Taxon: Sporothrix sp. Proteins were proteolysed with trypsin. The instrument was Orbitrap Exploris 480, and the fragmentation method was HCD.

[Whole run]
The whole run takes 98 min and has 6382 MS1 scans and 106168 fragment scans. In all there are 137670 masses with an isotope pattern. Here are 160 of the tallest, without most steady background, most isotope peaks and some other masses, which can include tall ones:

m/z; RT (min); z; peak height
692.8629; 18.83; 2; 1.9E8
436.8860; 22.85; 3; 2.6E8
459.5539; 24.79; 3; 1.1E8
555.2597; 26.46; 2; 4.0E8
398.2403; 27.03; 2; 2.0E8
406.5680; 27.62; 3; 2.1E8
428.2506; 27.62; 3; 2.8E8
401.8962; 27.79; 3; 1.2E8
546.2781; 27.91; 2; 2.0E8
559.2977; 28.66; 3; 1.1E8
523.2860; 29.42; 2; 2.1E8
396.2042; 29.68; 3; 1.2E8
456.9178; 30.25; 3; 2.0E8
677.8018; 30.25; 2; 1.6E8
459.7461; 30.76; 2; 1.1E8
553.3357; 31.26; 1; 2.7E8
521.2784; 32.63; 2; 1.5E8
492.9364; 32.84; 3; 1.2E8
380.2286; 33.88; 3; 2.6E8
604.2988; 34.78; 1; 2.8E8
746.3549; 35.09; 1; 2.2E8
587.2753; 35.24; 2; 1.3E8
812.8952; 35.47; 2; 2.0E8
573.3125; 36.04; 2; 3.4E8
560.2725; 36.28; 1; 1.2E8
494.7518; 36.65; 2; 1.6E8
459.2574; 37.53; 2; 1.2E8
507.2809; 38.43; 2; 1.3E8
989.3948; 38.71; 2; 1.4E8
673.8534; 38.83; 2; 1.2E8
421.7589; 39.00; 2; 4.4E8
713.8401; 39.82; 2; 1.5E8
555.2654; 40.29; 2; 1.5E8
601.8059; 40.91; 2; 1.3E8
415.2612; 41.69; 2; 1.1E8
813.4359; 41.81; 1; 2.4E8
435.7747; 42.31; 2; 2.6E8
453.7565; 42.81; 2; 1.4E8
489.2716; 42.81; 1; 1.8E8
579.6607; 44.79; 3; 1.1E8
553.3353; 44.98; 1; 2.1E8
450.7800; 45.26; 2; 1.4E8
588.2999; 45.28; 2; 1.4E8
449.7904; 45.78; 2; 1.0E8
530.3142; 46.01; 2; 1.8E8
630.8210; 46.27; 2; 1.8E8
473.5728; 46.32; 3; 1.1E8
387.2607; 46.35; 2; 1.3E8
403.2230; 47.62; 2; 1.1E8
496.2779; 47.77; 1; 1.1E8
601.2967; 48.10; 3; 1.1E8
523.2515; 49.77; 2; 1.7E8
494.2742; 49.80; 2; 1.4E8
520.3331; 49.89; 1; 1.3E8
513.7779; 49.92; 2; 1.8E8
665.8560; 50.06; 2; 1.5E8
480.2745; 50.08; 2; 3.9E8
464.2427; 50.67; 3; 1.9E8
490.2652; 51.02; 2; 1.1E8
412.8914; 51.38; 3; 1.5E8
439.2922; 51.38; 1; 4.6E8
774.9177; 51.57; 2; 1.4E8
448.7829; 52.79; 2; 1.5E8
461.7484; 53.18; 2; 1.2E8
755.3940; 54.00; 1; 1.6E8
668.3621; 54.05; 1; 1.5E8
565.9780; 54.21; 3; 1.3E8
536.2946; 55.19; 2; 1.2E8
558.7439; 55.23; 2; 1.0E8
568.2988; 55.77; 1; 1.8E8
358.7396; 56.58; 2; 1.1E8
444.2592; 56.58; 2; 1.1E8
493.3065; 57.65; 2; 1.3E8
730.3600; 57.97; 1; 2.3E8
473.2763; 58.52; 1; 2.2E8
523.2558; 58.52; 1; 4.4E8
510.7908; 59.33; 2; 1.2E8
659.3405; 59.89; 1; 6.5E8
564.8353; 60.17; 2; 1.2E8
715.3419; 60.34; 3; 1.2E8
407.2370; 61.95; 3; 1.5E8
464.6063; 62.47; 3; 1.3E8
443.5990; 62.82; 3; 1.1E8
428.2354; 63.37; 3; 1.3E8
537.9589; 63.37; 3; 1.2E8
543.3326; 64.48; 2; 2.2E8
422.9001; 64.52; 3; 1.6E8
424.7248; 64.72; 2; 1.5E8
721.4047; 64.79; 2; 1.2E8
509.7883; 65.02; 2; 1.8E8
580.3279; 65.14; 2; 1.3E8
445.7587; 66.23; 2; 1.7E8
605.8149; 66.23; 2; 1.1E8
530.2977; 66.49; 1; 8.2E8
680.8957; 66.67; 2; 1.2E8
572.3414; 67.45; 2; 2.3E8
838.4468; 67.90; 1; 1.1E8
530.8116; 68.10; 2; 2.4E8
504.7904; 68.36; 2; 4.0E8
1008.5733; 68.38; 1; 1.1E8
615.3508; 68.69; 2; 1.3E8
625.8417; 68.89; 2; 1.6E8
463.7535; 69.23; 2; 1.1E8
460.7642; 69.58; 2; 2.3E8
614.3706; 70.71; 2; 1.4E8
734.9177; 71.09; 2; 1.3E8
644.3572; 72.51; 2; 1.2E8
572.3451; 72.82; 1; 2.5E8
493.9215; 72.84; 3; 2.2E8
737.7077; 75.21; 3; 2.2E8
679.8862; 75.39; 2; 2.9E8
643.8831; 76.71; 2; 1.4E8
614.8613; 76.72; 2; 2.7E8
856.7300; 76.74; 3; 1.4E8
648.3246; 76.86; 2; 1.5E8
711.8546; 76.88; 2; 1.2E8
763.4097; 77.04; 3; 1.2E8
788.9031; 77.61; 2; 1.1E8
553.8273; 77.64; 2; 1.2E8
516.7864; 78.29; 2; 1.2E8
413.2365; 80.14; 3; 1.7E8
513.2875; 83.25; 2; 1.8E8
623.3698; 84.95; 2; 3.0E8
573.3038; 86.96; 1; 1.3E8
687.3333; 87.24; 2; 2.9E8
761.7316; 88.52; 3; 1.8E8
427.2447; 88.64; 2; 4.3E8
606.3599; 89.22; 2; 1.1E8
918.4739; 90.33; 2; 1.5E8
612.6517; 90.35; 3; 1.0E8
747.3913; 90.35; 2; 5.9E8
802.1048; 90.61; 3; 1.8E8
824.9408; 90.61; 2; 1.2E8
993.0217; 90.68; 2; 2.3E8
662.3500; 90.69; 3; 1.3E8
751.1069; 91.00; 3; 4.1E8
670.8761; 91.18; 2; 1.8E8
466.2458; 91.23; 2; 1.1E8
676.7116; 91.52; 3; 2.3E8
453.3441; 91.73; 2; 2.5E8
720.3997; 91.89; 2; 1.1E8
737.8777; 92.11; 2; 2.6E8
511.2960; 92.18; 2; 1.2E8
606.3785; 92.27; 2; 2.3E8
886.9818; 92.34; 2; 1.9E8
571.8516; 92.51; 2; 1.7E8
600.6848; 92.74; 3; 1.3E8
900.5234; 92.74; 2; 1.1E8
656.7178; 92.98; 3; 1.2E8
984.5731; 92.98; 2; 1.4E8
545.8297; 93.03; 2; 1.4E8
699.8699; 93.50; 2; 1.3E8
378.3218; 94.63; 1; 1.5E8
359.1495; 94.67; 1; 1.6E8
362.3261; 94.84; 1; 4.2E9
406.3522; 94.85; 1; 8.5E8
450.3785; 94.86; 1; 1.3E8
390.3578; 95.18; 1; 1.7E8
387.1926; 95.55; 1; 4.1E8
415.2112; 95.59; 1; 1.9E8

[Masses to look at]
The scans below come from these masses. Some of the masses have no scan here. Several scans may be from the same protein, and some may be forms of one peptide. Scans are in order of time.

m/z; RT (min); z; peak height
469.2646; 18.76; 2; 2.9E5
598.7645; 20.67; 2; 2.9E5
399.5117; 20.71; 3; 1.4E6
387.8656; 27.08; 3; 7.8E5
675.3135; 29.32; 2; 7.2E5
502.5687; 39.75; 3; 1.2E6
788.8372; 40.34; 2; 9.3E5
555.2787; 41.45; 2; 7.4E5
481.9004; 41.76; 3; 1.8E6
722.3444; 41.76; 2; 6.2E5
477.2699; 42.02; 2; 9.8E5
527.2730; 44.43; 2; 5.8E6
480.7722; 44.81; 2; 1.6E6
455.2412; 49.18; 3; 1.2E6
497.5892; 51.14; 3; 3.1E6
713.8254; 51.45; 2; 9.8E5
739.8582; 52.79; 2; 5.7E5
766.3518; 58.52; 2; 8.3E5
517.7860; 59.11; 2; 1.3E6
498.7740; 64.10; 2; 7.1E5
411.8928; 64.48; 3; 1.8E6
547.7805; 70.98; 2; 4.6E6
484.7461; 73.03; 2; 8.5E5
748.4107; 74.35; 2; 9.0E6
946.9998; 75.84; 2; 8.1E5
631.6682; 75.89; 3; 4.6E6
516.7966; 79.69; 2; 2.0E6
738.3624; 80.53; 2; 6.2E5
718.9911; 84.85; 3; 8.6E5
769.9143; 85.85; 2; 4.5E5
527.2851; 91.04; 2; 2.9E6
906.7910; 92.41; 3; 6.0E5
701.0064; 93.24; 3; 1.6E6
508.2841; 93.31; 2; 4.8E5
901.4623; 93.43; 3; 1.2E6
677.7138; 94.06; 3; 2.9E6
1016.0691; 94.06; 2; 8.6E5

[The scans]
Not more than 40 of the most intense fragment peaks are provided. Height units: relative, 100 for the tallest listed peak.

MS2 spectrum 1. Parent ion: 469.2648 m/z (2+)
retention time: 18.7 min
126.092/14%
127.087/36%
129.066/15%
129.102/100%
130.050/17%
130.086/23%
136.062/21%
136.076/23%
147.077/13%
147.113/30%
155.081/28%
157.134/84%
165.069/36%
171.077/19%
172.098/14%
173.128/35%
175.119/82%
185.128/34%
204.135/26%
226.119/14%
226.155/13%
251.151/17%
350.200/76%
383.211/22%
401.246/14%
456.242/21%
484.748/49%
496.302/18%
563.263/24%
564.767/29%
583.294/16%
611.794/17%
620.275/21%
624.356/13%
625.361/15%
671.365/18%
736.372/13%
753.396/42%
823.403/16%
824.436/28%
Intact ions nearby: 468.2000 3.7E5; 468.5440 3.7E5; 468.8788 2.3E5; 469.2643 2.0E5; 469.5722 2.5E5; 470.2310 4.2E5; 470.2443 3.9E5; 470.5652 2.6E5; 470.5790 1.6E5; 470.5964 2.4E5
Proposed peptide: LAEQLHAR
Probability correct: 0.99
Lower-ranked matches: none in contention
Marked peaks:
157.134: a2
175.119: y1
753.396: y6
185.128: b2
824.436: y7
383.211: y3
496.302: y4
624.356: y5
736.372: y6-NH3

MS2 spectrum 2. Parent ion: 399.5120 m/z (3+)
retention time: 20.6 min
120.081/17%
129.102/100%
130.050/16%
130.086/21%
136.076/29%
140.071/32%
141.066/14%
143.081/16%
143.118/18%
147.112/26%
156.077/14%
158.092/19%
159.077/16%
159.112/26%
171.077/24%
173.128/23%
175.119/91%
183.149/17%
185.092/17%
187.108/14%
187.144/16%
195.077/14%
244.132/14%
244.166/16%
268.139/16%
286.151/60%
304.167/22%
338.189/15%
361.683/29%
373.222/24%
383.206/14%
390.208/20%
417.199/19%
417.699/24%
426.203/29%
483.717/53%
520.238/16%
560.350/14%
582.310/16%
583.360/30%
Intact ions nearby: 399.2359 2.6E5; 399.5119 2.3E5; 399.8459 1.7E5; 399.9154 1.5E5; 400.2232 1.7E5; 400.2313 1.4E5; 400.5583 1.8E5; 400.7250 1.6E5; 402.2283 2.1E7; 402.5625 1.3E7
Proposed peptide: ETDEDRFER
Probability correct: 0.99
Lower-ranked matches: none in contention
Marked peaks:
175.119: y1
286.151: y2-H2O
483.717: y7++
361.683: y5++
426.203: y6++
417.199: y6-H2O++
158.092: y1-NH3
120.081: imm. F

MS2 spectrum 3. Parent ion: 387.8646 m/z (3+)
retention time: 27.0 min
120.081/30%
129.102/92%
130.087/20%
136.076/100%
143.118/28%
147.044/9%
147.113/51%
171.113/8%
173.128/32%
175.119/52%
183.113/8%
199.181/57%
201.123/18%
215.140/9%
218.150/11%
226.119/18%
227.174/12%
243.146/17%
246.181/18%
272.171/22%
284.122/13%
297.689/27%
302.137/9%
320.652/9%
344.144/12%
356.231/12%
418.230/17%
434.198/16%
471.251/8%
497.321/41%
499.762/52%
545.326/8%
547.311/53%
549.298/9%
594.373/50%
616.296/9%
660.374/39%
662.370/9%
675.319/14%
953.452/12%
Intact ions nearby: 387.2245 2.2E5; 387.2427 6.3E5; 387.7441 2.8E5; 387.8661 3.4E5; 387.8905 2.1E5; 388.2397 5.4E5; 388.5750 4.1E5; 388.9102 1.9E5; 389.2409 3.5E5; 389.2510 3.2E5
Proposed peptide: LSGSAATSENPK
Probability correct: 0.45
Lower-ranked matches: EPSSSNVQSVK (0.15)
Another sequence also explains some of the peaks.
Marked peaks under the best match:
129.102: y1-H2O
147.113: y1
173.128: a2
130.087: y1-NH3
201.123: b2
675.319: b8
183.113: b2-H2O

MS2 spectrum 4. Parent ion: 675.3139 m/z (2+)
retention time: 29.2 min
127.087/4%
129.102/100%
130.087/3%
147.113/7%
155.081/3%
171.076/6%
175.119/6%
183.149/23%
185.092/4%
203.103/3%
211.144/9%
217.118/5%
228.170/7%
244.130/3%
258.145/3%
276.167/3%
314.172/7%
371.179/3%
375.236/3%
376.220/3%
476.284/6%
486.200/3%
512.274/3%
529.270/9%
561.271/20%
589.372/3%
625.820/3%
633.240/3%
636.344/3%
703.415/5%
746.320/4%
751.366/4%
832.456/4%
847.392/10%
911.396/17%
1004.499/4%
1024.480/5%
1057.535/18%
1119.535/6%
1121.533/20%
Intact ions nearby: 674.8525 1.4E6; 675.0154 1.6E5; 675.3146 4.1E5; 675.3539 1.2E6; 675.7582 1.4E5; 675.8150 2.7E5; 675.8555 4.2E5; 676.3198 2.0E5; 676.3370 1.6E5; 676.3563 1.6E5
Proposed peptide: ETDGDENLTVTR
Probability correct: 0.90
Lower-ranked matches: none in contention
Marked peaks:
175.119: y1
476.284: y4
1119.535: y10
703.415: y6
1004.499: y9
832.456: y7
589.372: y5
276.167: y2
375.236: y3
203.103: a2

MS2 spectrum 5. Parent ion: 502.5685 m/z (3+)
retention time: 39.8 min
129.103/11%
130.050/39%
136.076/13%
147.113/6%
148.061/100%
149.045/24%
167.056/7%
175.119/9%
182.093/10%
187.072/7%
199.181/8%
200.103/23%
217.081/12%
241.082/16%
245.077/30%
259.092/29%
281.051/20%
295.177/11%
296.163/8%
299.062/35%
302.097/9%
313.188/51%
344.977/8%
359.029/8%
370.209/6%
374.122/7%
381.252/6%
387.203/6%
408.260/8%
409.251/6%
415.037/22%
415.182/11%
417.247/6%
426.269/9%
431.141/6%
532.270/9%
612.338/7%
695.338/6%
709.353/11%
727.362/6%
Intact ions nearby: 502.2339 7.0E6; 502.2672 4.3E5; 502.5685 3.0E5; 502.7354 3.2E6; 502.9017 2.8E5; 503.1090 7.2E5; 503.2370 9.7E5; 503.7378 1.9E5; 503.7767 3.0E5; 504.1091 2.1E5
Proposed peptide: GGM(ox)IHSPNYDELR picked at isotope +1
Probability correct: 0.75
Lower-ranked matches: none in contention
Marked peaks:
136.076: imm. Y
175.119: y1
532.270: y4
417.247: y3
695.338: y5

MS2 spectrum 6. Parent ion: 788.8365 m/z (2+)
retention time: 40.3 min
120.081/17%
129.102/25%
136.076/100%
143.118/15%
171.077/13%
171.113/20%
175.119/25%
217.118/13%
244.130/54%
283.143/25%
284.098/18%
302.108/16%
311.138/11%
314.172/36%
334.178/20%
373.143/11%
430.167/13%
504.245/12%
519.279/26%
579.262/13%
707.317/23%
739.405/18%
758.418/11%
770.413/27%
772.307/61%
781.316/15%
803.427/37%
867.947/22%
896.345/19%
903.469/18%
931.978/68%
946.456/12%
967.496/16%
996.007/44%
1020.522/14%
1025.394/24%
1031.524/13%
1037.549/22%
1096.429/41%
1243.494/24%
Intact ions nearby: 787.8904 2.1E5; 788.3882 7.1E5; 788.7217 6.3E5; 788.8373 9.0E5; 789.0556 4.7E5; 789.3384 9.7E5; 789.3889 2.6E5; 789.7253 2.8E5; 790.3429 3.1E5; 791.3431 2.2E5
Proposed peptide: no reliable match

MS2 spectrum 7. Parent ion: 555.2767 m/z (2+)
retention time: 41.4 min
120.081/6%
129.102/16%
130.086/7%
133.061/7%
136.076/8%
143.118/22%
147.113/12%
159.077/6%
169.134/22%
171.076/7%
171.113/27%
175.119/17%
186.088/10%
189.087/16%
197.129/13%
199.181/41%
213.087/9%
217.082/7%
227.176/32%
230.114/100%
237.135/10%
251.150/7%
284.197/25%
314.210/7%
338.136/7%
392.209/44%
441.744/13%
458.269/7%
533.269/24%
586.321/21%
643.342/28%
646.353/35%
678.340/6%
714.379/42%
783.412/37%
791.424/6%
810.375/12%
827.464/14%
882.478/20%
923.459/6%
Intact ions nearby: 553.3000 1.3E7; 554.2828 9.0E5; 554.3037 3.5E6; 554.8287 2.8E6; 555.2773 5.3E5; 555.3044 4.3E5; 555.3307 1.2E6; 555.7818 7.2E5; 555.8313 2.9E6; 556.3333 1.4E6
Proposed peptide: SEDNTVFAVK
Probability correct: 0.40
Lower-ranked matches: none in contention
Marked peaks:
189.087: a2
129.102: y1-H2O
147.113: y1
217.082: b2
130.086: y1-NH3
120.081: imm. F
Likely interfering peptide: AVLIAGPPSTGK (2+, m/z 555.83): b2 171.113, b3 284.197, y6 586.321, y7 643.342, y8 714.379, y9 827.464

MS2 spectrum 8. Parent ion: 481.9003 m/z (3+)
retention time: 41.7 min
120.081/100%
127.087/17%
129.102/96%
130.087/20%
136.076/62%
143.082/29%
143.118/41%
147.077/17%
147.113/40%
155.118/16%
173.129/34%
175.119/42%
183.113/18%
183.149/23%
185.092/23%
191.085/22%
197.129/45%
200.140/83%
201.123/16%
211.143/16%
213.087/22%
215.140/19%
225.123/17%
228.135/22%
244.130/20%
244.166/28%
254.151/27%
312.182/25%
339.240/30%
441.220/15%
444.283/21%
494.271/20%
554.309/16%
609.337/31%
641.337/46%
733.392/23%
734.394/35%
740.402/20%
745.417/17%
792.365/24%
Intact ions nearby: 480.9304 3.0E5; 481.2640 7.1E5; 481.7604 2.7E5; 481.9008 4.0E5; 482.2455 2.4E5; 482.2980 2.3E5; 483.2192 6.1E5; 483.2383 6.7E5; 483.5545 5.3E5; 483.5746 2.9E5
Proposed peptide: DPEAYQVSLEHR
Probability correct: 0.99
Lower-ranked matches: none in contention
Marked peaks:
136.076: imm. Y
641.337: y5
175.119: y1
312.182: y2
185.092: a2
213.087: b2
740.402: y6
554.309: y4
441.220: y3

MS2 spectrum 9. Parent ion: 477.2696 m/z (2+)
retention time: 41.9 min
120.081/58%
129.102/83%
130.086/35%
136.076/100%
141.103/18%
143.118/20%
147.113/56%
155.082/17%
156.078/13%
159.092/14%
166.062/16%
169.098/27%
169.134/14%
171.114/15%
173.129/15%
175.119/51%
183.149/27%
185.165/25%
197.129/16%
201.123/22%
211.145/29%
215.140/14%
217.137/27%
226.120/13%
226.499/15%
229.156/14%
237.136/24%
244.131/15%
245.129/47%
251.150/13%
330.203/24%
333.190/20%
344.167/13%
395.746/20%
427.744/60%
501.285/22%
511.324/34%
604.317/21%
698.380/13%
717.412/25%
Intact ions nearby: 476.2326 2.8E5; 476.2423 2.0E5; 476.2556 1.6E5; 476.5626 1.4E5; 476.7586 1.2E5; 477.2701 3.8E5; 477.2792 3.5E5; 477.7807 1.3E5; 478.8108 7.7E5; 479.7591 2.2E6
Proposed peptide: VHLVGSWR
Probability correct: 0.90
Lower-ranked matches: none in contention
Marked peaks:
175.119: y1
717.412: y6
237.136: b2
604.317: y5
159.092: imm. W
344.167: y2-NH3

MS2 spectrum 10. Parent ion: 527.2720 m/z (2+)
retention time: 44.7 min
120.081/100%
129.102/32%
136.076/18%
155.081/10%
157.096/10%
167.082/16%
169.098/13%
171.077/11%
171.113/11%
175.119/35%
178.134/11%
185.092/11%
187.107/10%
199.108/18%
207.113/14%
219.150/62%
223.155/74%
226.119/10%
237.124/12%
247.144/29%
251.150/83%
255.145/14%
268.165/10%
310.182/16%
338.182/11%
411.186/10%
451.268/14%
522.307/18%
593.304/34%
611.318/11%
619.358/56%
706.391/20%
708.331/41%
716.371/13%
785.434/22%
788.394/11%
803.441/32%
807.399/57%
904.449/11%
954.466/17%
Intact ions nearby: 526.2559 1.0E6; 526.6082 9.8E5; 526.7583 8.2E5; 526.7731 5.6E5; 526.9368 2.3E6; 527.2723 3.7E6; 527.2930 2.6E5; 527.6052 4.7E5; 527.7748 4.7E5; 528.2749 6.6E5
Proposed peptide: VFVDSAYPR
Probability correct: 0.99
Lower-ranked matches: none in contention
Marked peaks:
120.081: imm. F
219.150: a2
807.399: y7
708.331: y6
175.119: y1
593.304: y5
247.144: b2
136.076: imm. Y
954.466: y8
255.145: y2-NH3

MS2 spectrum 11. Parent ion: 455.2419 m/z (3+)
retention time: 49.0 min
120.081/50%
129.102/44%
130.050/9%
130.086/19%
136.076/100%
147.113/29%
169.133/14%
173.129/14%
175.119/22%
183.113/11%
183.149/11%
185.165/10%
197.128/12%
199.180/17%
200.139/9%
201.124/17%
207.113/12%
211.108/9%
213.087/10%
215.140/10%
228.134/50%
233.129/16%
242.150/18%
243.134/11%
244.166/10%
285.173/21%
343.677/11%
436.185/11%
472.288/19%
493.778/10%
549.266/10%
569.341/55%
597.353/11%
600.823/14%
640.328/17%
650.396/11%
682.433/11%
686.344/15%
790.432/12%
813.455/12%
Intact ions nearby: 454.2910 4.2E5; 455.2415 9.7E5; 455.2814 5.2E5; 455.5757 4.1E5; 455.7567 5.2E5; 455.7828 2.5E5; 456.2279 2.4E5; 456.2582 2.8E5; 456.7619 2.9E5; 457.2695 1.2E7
Proposed peptide: YADRIPVIC(cam)EK
Probability correct: 0.90
Lower-ranked matches: none in contention
Marked peaks:
136.076: imm. Y
129.102: y1-H2O
147.113: y1
130.086: y1-NH3
600.823: y10++
207.113: a2
436.185: y3
549.266: y4

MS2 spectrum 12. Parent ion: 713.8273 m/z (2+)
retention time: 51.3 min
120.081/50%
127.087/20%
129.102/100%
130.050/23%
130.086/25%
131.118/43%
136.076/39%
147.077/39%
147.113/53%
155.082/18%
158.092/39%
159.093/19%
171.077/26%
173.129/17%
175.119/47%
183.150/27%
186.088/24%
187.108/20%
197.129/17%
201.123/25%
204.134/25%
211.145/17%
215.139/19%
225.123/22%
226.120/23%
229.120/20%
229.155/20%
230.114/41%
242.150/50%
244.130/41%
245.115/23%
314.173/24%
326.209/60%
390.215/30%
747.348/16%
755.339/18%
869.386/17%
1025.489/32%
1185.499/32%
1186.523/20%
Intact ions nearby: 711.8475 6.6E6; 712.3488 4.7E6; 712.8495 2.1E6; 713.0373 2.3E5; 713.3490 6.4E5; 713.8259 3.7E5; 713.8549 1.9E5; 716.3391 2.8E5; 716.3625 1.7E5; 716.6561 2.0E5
Proposed peptide: LQC(cam)GVNSYDWGK
Probability correct: 0.99
Lower-ranked matches: none in contention
Marked peaks:
129.102: y1-H2O
147.113: y1
242.150: b2
136.076: imm. Y
1025.489: y9
1185.499: y10
390.215: y3
130.086: y1-NH3
204.134: y2
225.123: b2-NH3
187.108: y2-NH3
159.093: imm. W
755.339: y6
869.386: y7

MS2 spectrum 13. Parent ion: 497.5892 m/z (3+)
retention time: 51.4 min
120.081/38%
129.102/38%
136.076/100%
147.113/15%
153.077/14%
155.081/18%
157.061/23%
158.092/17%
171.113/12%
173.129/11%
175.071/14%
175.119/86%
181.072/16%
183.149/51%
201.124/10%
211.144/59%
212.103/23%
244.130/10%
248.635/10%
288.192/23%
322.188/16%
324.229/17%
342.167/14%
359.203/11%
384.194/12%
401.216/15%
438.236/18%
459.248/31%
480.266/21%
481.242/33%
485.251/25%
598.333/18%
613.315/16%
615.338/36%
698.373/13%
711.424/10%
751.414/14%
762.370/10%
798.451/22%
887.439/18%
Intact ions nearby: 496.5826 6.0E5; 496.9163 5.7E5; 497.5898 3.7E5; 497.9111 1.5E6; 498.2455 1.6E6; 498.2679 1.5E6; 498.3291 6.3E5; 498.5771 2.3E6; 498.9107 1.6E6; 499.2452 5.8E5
Proposed peptide: (carb)-HIGPGVYDIHSPR
Probability correct: 0.85
Lower-ranked matches: none in contention
Marked peaks:
136.076: imm. Y
175.119: y1
212.103: internal GPG
887.439: y7
158.092: y1-NH3
181.072: b1
153.077: a1
384.194: b7++
359.203: y3
248.635: y4++

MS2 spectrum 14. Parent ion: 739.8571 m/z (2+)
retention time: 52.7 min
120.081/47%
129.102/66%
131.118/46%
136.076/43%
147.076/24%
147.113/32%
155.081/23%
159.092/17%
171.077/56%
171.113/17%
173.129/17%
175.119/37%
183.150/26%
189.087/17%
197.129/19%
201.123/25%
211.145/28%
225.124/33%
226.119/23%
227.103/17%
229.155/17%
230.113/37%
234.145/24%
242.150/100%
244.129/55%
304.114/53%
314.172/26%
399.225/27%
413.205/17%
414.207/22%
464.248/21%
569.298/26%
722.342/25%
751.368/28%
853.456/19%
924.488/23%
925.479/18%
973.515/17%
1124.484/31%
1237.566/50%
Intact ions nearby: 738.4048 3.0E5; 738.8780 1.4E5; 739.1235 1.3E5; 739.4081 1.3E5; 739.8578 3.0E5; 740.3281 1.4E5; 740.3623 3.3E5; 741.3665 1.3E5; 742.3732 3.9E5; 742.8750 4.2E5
Proposed peptide: LQLDEETGEMVSK
Probability correct: 0.99
Lower-ranked matches: none in contention
Marked peaks:
242.150: b2
129.102: y1-H2O
1237.566: y11
225.124: b2-NH3
147.113: y1
1124.484: y10
751.368: y7
234.145: y2
464.248: y4

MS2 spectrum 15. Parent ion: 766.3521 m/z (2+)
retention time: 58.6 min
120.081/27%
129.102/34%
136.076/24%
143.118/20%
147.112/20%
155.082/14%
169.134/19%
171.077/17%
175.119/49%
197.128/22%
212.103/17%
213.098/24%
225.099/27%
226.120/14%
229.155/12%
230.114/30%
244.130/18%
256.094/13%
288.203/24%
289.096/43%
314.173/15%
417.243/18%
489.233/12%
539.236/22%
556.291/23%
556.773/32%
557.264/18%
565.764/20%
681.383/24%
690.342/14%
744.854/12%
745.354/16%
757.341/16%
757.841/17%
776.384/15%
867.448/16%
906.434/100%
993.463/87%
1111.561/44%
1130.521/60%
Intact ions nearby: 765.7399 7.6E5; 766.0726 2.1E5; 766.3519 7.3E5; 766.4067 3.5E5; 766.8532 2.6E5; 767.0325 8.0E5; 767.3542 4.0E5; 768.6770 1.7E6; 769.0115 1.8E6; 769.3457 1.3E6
Proposed peptide: (carb)-GGMIHSPNYDELR
Probability correct: 0.85
Lower-ranked matches: none in contention
Marked peaks:
906.434: y7
993.463: y8
1130.521: y9
175.119: y1
289.096: b3
225.099: internal HS
288.203: y2
136.076: imm. Y
539.236: b5
565.764: y9++
417.243: y3
757.841: precursor-NH3++
212.103: internal PN
757.341: precursor-H2O++

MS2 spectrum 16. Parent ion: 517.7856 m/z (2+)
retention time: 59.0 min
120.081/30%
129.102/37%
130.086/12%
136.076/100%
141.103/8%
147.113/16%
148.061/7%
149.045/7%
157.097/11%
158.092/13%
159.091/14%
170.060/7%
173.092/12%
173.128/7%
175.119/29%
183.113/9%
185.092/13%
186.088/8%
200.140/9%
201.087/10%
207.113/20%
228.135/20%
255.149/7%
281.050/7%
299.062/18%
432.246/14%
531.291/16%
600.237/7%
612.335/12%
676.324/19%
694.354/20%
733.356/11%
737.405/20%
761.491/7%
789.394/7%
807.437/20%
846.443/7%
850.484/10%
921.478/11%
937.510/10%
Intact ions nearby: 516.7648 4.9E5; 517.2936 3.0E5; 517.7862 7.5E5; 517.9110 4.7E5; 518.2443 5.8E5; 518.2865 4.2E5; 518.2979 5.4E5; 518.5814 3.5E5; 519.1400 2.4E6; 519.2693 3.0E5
Proposed peptide: LNLYNIER
Probability correct: 0.90
Lower-ranked matches: none in contention
Marked peaks:
136.076: imm. Y
175.119: y1
228.135: b2
694.354: y5
807.437: y6
531.291: y4
158.092: y1-NH3
921.478: y7
200.140: a2

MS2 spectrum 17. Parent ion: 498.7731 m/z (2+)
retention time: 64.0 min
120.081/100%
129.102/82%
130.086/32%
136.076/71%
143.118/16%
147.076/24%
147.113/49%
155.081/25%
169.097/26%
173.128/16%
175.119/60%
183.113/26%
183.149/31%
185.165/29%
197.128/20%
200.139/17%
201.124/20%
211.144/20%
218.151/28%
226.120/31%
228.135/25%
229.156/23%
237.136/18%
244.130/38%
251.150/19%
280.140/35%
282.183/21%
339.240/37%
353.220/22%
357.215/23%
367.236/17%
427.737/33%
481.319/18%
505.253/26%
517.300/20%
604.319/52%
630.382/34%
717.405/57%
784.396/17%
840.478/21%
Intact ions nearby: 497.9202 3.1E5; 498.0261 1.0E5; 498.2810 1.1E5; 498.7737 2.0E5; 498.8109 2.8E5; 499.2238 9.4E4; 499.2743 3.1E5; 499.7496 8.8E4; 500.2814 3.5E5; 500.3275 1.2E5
Compared with scan 9, this peptide measures about 43.01 Da heavier. Recurring here: scan 9's y1, y5 and y6. Shifted by that mass: that scan's b2 to 280.140.
Proposed peptide: (carb)-VHLVGSWR
Probability correct: 0.85
Lower-ranked matches: none in contention
Marked peaks:
175.119: y1
717.405: y6
604.319: y5
244.130: internal VGS
280.140: b2
427.737: y7++
226.120: internal VGS-H2O
505.253: y4
357.215: internal LVGS

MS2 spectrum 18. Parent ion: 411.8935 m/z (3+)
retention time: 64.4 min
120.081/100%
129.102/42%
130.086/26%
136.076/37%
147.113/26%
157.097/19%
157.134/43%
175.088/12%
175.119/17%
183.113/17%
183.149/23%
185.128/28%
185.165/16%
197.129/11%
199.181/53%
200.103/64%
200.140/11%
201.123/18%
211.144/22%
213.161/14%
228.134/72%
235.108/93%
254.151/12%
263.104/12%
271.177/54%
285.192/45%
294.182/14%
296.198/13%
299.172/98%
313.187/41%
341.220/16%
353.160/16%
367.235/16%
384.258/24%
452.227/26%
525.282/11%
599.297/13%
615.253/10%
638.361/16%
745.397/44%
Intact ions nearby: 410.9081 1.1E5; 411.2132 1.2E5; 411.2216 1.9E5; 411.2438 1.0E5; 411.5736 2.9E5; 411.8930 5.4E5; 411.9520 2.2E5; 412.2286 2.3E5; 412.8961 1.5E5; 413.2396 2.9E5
Proposed peptide: IIDFGSAHVFK
Probability correct: 0.90
Lower-ranked matches: none in contention
Marked peaks:
120.081: imm. F
199.181: a2
745.397: y7
129.102: y1-H2O
147.113: y1
130.086: y1-NH3
353.160: internal GSAH
294.182: y2
197.129: y3++

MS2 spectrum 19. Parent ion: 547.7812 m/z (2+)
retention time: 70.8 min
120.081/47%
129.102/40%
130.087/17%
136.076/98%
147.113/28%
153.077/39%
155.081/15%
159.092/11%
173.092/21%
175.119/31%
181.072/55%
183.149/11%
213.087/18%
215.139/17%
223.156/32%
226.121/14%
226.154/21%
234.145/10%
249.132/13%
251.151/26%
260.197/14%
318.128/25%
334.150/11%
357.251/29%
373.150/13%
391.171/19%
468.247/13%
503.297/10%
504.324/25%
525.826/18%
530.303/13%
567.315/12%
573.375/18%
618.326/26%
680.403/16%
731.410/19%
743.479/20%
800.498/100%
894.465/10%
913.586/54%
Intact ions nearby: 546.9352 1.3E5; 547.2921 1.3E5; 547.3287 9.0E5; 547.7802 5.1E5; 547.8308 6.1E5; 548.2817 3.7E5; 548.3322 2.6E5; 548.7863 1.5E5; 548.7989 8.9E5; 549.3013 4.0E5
Proposed peptide: EAYLDWAVK
Probability correct: 0.99
Lower-ranked matches: none in contention
Marked peaks:
136.076: imm. Y
129.102: y1-H2O
147.113: y1
618.326: y5
173.092: a2
731.410: y6
130.087: y1-NH3
373.150: internal DWA
159.092: imm. W
503.297: y4
894.465: y7

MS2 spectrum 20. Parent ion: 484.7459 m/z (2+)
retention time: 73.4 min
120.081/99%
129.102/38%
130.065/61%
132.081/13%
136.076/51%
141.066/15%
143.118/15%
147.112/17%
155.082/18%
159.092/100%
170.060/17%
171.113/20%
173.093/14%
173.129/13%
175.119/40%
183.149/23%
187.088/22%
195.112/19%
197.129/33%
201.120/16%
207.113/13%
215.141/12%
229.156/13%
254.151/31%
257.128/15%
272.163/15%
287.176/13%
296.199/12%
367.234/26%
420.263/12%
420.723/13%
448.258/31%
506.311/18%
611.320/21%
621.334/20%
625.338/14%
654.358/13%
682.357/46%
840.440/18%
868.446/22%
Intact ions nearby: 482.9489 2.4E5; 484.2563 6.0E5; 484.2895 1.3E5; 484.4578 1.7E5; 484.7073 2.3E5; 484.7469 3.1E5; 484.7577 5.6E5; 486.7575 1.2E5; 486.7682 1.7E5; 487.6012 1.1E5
Proposed peptide: EAFDFLAR
Probability correct: 0.90
Lower-ranked matches: none in contention
Marked peaks:
120.081: imm. F
175.119: y1
621.334: y5
506.311: y4
173.093: a2

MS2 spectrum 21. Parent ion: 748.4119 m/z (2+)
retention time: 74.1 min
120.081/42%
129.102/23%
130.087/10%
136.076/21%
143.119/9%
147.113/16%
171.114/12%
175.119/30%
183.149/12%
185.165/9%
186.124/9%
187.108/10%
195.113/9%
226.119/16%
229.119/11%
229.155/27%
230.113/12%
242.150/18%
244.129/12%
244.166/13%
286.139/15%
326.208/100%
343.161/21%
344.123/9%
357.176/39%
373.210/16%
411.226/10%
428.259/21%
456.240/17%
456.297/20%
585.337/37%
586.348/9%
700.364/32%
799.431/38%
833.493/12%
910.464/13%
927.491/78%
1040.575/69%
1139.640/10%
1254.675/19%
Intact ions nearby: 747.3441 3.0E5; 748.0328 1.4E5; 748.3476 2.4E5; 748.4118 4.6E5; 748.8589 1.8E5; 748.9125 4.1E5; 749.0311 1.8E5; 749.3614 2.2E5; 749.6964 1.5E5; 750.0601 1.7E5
Proposed peptide: AGIDVIQVDEPALR
Probability correct: 0.99
Lower-ranked matches: none in contention
Marked peaks:
927.491: y8
1040.575: y9
357.176: b4
799.431: y7
585.337: y5
700.364: y6
175.119: y1
343.161: internal QVD
456.297: y4
1254.675: y11
242.150: b3
286.139: internal GID
910.464: y8-NH3
171.114: internal GI
229.119: internal ID
1139.640: y10
411.226: internal EPAL
143.119: internal GI-CO

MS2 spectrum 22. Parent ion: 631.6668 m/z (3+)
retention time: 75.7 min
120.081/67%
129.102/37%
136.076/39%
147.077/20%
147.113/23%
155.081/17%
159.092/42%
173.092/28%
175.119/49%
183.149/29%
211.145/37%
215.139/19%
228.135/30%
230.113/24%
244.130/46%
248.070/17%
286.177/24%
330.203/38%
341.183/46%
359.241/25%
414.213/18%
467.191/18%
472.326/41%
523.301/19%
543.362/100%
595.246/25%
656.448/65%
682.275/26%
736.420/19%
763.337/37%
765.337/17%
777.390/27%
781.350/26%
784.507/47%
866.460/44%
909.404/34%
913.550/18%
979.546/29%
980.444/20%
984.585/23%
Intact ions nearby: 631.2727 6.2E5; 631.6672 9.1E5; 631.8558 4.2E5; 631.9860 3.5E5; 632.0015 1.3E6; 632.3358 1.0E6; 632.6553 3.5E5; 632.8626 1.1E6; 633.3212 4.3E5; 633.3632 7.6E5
Proposed peptide: DDVHQSVQAEQLALALR
Probability correct: 0.99
Lower-ranked matches: none in contention
Marked peaks:
543.362: y5
656.448: y6
175.119: y1
784.507: y7
472.326: y4
763.337: b7-H2O
909.404: b8
228.135: internal VQ
682.275: b6
781.350: b7
595.246: b5
359.241: y3
984.585: y9
980.444: b9
467.191: b4
913.550: y8

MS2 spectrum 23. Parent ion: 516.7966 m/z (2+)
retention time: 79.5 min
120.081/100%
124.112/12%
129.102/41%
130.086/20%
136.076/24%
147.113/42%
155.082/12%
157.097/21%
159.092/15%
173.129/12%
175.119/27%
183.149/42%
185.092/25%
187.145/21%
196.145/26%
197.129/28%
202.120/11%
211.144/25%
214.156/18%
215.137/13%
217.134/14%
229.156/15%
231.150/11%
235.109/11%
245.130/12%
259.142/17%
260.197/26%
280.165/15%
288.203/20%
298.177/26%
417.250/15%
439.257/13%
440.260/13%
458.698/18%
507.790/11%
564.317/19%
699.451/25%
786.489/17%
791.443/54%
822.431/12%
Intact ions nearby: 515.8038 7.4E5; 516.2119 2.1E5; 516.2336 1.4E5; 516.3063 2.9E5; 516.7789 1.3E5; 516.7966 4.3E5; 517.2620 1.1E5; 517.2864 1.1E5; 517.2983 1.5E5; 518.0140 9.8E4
Proposed peptide: QLGGLFELR
Probability correct: 0.50
Lower-ranked matches: QLGGIFELR (0.50)
I/L variants: identical fragment masses.
Marked peaks under the best match:
120.081: imm. F
791.443: y7
175.119: y1
288.203: y2
564.317: y4
214.156: a2
417.250: y3
507.790: precursor-H2O++

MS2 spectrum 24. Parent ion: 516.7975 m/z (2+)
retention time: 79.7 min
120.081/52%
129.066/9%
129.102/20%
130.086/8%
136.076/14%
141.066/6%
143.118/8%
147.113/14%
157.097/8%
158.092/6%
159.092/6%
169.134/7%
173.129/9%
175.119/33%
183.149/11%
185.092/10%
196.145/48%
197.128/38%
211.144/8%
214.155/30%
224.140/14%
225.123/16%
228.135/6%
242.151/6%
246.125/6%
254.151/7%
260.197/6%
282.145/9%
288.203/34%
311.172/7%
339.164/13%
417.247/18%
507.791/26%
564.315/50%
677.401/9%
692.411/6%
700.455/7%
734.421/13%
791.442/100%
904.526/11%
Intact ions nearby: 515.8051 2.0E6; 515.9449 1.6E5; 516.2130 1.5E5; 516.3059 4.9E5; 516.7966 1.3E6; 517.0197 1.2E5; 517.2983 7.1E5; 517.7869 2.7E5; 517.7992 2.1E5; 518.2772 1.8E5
Proposed peptide: QLGGLFELR
Probability correct: 0.50
Lower-ranked matches: QLGGIFELR (0.50)
I/L variants: identical fragment masses.
Marked peaks under the best match:
791.442: y7
120.081: imm. F
564.315: y4
288.203: y2
175.119: y1
214.155: a2
507.791: precursor-H2O++
417.247: y3
225.123: b2-NH3
224.140: b2-H2O
339.164: b4-NH3
734.421: y6
904.526: y8
677.401: y5
282.145: b3-NH3
158.092: y1-NH3
242.151: b2
228.135: internal LGG

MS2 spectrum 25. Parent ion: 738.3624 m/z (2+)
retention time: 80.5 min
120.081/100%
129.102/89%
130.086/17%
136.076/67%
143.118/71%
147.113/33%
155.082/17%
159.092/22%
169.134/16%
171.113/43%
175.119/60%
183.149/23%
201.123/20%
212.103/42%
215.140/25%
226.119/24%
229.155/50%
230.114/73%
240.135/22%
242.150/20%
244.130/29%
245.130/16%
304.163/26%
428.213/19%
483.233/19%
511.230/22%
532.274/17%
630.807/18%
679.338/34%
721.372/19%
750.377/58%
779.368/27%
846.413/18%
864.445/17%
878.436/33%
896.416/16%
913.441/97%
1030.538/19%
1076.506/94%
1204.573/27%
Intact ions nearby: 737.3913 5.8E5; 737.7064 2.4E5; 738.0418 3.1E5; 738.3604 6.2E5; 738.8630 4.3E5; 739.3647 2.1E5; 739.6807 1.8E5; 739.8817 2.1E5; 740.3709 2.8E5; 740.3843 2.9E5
Proposed peptide: GITQYYAFVEER
Probability correct: 0.99
Lower-ranked matches: none in contention
Marked peaks:
120.081: imm. F
913.441: y7
1076.506: y8
230.114: internal TQ
143.118: a2
136.076: imm. Y
175.119: y1
750.377: y6
171.113: b2
212.103: internal TQ-H2O
679.338: y5
1204.573: y9
779.368: b7-H2O
304.163: y2
215.140: internal IT
532.274: y4
896.416: y7-NH3

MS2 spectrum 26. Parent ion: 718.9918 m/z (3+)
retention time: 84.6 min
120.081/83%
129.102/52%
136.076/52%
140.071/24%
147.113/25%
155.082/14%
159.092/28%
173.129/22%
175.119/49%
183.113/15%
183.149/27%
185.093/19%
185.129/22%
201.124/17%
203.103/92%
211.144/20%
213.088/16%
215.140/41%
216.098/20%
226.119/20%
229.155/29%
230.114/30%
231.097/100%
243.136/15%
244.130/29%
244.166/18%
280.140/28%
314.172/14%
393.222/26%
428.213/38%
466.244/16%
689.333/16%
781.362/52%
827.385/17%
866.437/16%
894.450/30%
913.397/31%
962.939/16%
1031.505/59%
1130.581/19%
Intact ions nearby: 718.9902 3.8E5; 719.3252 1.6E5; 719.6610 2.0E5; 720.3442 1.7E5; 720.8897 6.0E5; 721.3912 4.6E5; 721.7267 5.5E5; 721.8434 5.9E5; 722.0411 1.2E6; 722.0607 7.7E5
Proposed peptide: no peptide assigned

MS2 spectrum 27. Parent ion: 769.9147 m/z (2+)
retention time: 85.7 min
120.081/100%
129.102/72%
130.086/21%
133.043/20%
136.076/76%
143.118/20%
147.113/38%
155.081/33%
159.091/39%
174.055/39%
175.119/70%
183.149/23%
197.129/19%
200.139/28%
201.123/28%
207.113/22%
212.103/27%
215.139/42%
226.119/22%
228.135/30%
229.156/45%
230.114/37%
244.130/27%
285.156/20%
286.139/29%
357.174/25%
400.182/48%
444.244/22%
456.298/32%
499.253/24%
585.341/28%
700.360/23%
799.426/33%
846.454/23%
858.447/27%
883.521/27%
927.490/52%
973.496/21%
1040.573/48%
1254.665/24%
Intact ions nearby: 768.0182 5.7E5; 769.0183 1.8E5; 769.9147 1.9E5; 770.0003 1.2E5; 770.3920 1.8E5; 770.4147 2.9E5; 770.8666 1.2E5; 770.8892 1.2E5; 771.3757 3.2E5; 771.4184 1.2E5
Compared with scan 21, the neutral mass is about 43.01 Da heavier. The peaks in common include scan 21's y1, y4, y5, y6, y7, y8, y9 and y11. Shifted by that mass: scan 21's b3 to 285.156, b4 to 400.182.
Proposed peptide: (carb)-AGIDVIQVDEPALR
Probability correct: 0.85
Lower-ranked matches: none in contention
Marked peaks:
175.119: y1
927.490: y8
400.182: b4
1040.573: y9
799.426: y7
456.298: y4
286.139: internal GID
585.341: y5
499.253: b5
1254.665: y11
700.360: y6
285.156: b3

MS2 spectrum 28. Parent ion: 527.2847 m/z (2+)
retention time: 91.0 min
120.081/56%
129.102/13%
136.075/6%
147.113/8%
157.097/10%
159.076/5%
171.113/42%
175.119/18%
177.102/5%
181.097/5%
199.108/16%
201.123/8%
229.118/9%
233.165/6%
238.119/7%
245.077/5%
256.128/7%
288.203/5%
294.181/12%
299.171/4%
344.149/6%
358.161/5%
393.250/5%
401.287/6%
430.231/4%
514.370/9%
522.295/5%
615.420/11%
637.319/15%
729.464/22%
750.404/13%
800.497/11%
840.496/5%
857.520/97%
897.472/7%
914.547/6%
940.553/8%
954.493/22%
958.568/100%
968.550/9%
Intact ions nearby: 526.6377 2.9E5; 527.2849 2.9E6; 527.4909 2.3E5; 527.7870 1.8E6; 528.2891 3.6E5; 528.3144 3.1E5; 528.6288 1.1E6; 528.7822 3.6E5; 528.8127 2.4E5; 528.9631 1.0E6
Proposed peptide: VGFLEDVFK
Probability correct: 0.99
Lower-ranked matches: none in contention
Marked peaks:
120.081: imm. F
954.493: y8
637.319: y5
129.102: a2
750.404: y6
294.181: y2
157.097: b2
147.113: y1
897.472: y7
358.161: internal LED
393.250: y3

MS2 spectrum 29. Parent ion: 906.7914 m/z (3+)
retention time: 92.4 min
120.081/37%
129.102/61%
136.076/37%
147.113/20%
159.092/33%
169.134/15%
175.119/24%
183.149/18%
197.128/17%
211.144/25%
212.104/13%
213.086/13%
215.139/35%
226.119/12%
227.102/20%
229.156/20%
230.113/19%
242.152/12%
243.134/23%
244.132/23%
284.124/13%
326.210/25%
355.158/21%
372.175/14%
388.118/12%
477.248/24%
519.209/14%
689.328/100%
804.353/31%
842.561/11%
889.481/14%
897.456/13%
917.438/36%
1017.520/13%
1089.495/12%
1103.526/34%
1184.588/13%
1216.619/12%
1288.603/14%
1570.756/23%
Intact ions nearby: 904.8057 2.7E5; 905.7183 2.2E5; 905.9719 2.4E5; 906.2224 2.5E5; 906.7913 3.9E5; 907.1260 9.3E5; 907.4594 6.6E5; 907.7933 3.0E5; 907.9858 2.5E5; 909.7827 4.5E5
Proposed peptide: IEEM(ox)LQFLKPEQLWIDPDC(cam)GLK
Probability correct: 0.99
Lower-ranked matches: none in contention
Marked peaks:
689.328: y6
129.102: y1-H2O
120.081: imm. F
917.438: y8
215.139: a2
1103.526: y9
159.092: imm. W
804.353: y7
477.248: y4
243.134: b2
1570.756: y13
355.158: internal PEQ
147.113: y1
227.102: internal PE
372.175: b3
519.209: b4
213.086: internal DP
897.456: y15-H2O++
242.152: internal LQ

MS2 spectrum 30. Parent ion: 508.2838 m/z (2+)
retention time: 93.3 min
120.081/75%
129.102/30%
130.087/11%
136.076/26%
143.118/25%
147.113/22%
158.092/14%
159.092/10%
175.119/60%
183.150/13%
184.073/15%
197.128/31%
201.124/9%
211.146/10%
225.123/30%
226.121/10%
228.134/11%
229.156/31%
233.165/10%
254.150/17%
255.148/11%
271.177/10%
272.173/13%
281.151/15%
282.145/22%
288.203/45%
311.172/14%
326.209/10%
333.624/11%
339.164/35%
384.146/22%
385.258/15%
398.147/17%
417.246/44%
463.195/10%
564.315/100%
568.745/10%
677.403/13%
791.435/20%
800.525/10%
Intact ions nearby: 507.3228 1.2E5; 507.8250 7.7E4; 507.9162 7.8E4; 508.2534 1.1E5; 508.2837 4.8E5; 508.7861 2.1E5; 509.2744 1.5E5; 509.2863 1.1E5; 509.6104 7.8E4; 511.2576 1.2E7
Proposed peptide: (pyro)-QLGGLFELR
Probability correct: 0.50
Lower-ranked matches: (pyro)-QLGGIFELR (0.50)
I/L variants: identical fragment masses.
Marked peaks under the best match:
564.315: y4
120.081: imm. F
175.119: y1
288.203: y2
417.246: y3
339.164: b4
197.128: a2
225.123: b2
282.145: b3
791.435: y7
254.150: a3
158.092: y1-NH3
311.172: a4
677.403: y5
228.134: internal LGG
271.177: y2-NH3

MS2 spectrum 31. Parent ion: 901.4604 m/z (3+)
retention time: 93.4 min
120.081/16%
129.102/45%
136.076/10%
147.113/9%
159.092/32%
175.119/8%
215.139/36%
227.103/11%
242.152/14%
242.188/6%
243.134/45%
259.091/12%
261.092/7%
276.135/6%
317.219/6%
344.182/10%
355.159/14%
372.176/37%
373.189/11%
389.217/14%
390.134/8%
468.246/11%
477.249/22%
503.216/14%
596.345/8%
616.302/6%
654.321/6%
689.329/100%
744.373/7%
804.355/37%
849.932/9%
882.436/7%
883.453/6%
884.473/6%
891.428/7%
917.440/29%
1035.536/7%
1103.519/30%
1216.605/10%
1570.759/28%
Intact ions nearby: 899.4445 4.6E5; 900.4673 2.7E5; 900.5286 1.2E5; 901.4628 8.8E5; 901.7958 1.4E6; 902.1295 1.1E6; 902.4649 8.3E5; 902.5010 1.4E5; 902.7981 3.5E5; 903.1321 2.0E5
Against scan 29, the neutral mass is about 15.99 Da lighter. Shared peaks include scan 29's b3, y1, y4, y6, y7, y8, y9 and y13. Shifted by that mass: scan 29's b4 to 503.216.
Proposed peptide: IEEMLQFLKPEQLWIDPDC(cam)GLK
Probability correct: 0.99
Lower-ranked matches: none in contention
Marked peaks:
689.329: y6
243.134: b2
129.102: y1-H2O
372.176: b3
804.355: y7
215.139: a2
159.092: imm. W
1103.519: y9
917.440: y8
1570.759: y13
477.249: y4
120.081: imm. F
242.152: internal LQ
355.159: internal PEQ
503.216: b4
389.217: internal LQF
259.091: internal EE
373.189: internal MLQ
468.246: internal PEQL
227.103: internal PE
1216.605: y10
344.182: a3
147.113: y1
849.932: y14++
390.134: internal EEM
261.092: internal EM
891.428: b7
242.188: y2-H2O
654.321: internal PEQLW
276.135: internal QF
317.219: y3
616.302: b5

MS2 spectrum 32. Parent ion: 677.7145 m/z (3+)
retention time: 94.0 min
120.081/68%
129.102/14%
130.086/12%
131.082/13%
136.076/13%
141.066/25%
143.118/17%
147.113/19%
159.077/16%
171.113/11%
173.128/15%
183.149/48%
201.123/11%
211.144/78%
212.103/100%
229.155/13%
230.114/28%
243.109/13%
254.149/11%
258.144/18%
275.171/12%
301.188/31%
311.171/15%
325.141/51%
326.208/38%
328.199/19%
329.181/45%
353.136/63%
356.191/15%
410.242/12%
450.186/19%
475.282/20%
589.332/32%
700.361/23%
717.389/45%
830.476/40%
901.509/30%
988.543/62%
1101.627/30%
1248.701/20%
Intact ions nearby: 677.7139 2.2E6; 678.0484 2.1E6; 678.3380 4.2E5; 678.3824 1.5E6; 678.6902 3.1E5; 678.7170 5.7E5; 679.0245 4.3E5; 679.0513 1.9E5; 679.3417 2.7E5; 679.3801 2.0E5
Proposed peptide: GTAVVGGAGLFLSAIQNSLQK
Probability correct: 0.99
Lower-ranked matches: none in contention
Marked peaks:
212.103: b3-H2O
120.081: imm. F
988.543: y9
329.181: b4
717.389: y6
830.476: y7
589.332: y5
301.188: a4
1101.627: y10
901.509: y8
230.114: b3
141.066: b2-H2O
700.361: y6-NH3
1248.701: y11
147.113: y1
258.144: y2-NH3
143.118: internal AV-CO
159.077: b2
356.191: internal IQN
311.171: b4-H2O
173.128: internal LS-CO
129.102: y1-H2O
131.082: a2
243.109: internal QN
410.242: b5-H2O
275.171: y2
130.086: y1-NH3
171.113: internal AV
201.123: internal LS

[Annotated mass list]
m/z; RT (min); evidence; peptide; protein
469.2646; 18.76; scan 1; LAEQLHAR; PMI1
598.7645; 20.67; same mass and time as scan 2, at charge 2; ETDEDRFER; Uncharacterized protein (A0ABP0DAF8)
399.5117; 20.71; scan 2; ETDEDRFER; Uncharacterized protein (A0ABP0DAF8)
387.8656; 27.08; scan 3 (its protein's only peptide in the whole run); LSGSAATSENPK (only a guess); Bifunctional cytochrome P450/NADPH--P450 reductase (A0ABP0C360), if the peptide is right (rests on one peptide)
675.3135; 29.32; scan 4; ETDGDENLTVTR; DEF1
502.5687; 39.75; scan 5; GGM(ox)IHSPNYDELR picked at isotope +1 (uncertain); Uncharacterized protein (A0ABP0DAF8), if the peptide is right
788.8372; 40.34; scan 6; no label; -
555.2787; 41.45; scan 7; SEDNTVFAVK (only a guess); non-specific serine/threonine protein kinase (A0ABP0AVW6), if the peptide is right
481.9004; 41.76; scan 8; DPEAYQVSLEHR; ucp10
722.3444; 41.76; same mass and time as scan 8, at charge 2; DPEAYQVSLEHR; ucp10
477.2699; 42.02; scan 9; VHLVGSWR; NIPSNAP domain-containing protein (A0ABP0BSJ5)
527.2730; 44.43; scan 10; VFVDSAYPR; MET6
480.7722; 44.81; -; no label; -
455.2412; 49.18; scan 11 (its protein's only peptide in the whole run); YADRIPVIC(cam)EK; ATG8 (rests on one peptide)
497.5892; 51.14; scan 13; (carb)-HIGPGVYDIHSPR; MET6
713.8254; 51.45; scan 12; LQC(cam)GVNSYDWGK; PMI1
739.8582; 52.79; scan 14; LQLDEETGEMVSK; glutamine--tRNA ligase (A0ABP0CC38)
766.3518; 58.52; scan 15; (carb)-GGMIHSPNYDELR; Uncharacterized protein (A0ABP0DAF8)
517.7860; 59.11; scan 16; LNLYNIER; DHH1
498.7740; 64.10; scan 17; (carb)-VHLVGSWR; NIPSNAP domain-containing protein (A0ABP0BSJ5)
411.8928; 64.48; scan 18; IIDFGSAHVFK; non-specific serine/threonine protein kinase (A0ABP0AVW6)
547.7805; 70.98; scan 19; EAYLDWAVK; MET6
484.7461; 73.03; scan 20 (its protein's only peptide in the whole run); EAFDFLAR; prp3 (rests on one peptide)
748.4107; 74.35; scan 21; AGIDVIQVDEPALR; MET6
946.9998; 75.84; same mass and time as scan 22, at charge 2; DDVHQSVQAEQLALALR; MET6
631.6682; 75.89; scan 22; DDVHQSVQAEQLALALR; MET6
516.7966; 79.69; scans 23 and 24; QLGGLFELR (I or L uncertain); NIPSNAP domain-containing protein (A0ABP0BSJ5)
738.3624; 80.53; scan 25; GITQYYAFVEER; DHH1
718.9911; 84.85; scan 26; no label; -
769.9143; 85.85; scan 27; (carb)-AGIDVIQVDEPALR; MET6
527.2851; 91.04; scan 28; VGFLEDVFK; glutamine--tRNA ligase (A0ABP0CC38)
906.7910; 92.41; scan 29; IEEM(ox)LQFLKPEQLWIDPDC(cam)GLK; MET6
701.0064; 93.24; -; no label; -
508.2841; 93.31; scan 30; (pyro)-QLGGLFELR (I or L uncertain); NIPSNAP domain-containing protein (A0ABP0BSJ5)
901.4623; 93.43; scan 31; IEEMLQFLKPEQLWIDPDC(cam)GLK; MET6
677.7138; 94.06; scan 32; GTAVVGGAGLFLSAIQNSLQK; Uncharacterized protein (A0ABP0DAF8)
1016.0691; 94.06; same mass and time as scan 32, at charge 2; GTAVVGGAGLFLSAIQNSLQK; Uncharacterized protein (A0ABP0DAF8)

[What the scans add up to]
- Scans 1 and 12: 2 peptides of Mannose-6-phosphate isomerase (PMI1, A0ABP0E2D1, Sporothrix epigloea). These scans cover residues 8-19 and 114-121 of its 455 residues.
- Scans 2, 15 and 32: 3 peptides of Uncharacterized protein (SEPCBS119000_000815, A0ABP0DAF8, Sporothrix epigloea). These scans cover residues 25-45, 138-146 and 170-182 of its 204 residues. Scan 5 may belong here too.
- Scans 9, 17, 23, 24 and 30: 2 peptides of NIPSNAP domain-containing protein (SEUCBS140593_004985, A0ABP0BSJ5, Sporothrix eucalyptigena). These scans cover residues 200-207 and 273-281 of its 377 residues.
- Scans 10, 13, 19, 21, 22, 27, 29 and 31: 6 peptides of 5-methyltetrahydropteroyltriglutamate--homocysteine S-methyltransferase (MET6, A0ABP0AKT7, Sporothrix eucalyptigena). These scans cover residues 575-591, 600-613, 625-633, 686-707 and 718-739 of its 767 residues.
- Scans 14 and 28: 2 peptides of glutamine--tRNA ligase (GLN4_2, A0ABP0CC38, Sporothrix eucalyptigena). These scans cover residues 11-23 and 78-86 of its 642 residues.
- Scans 16 and 25: 2 peptides of ATP-dependent RNA helicase DHH1 (DHH1, A0ABP0B449, Sporothrix eucalyptigena). These scans cover residues 258-269 and 394-401 of its 568 residues.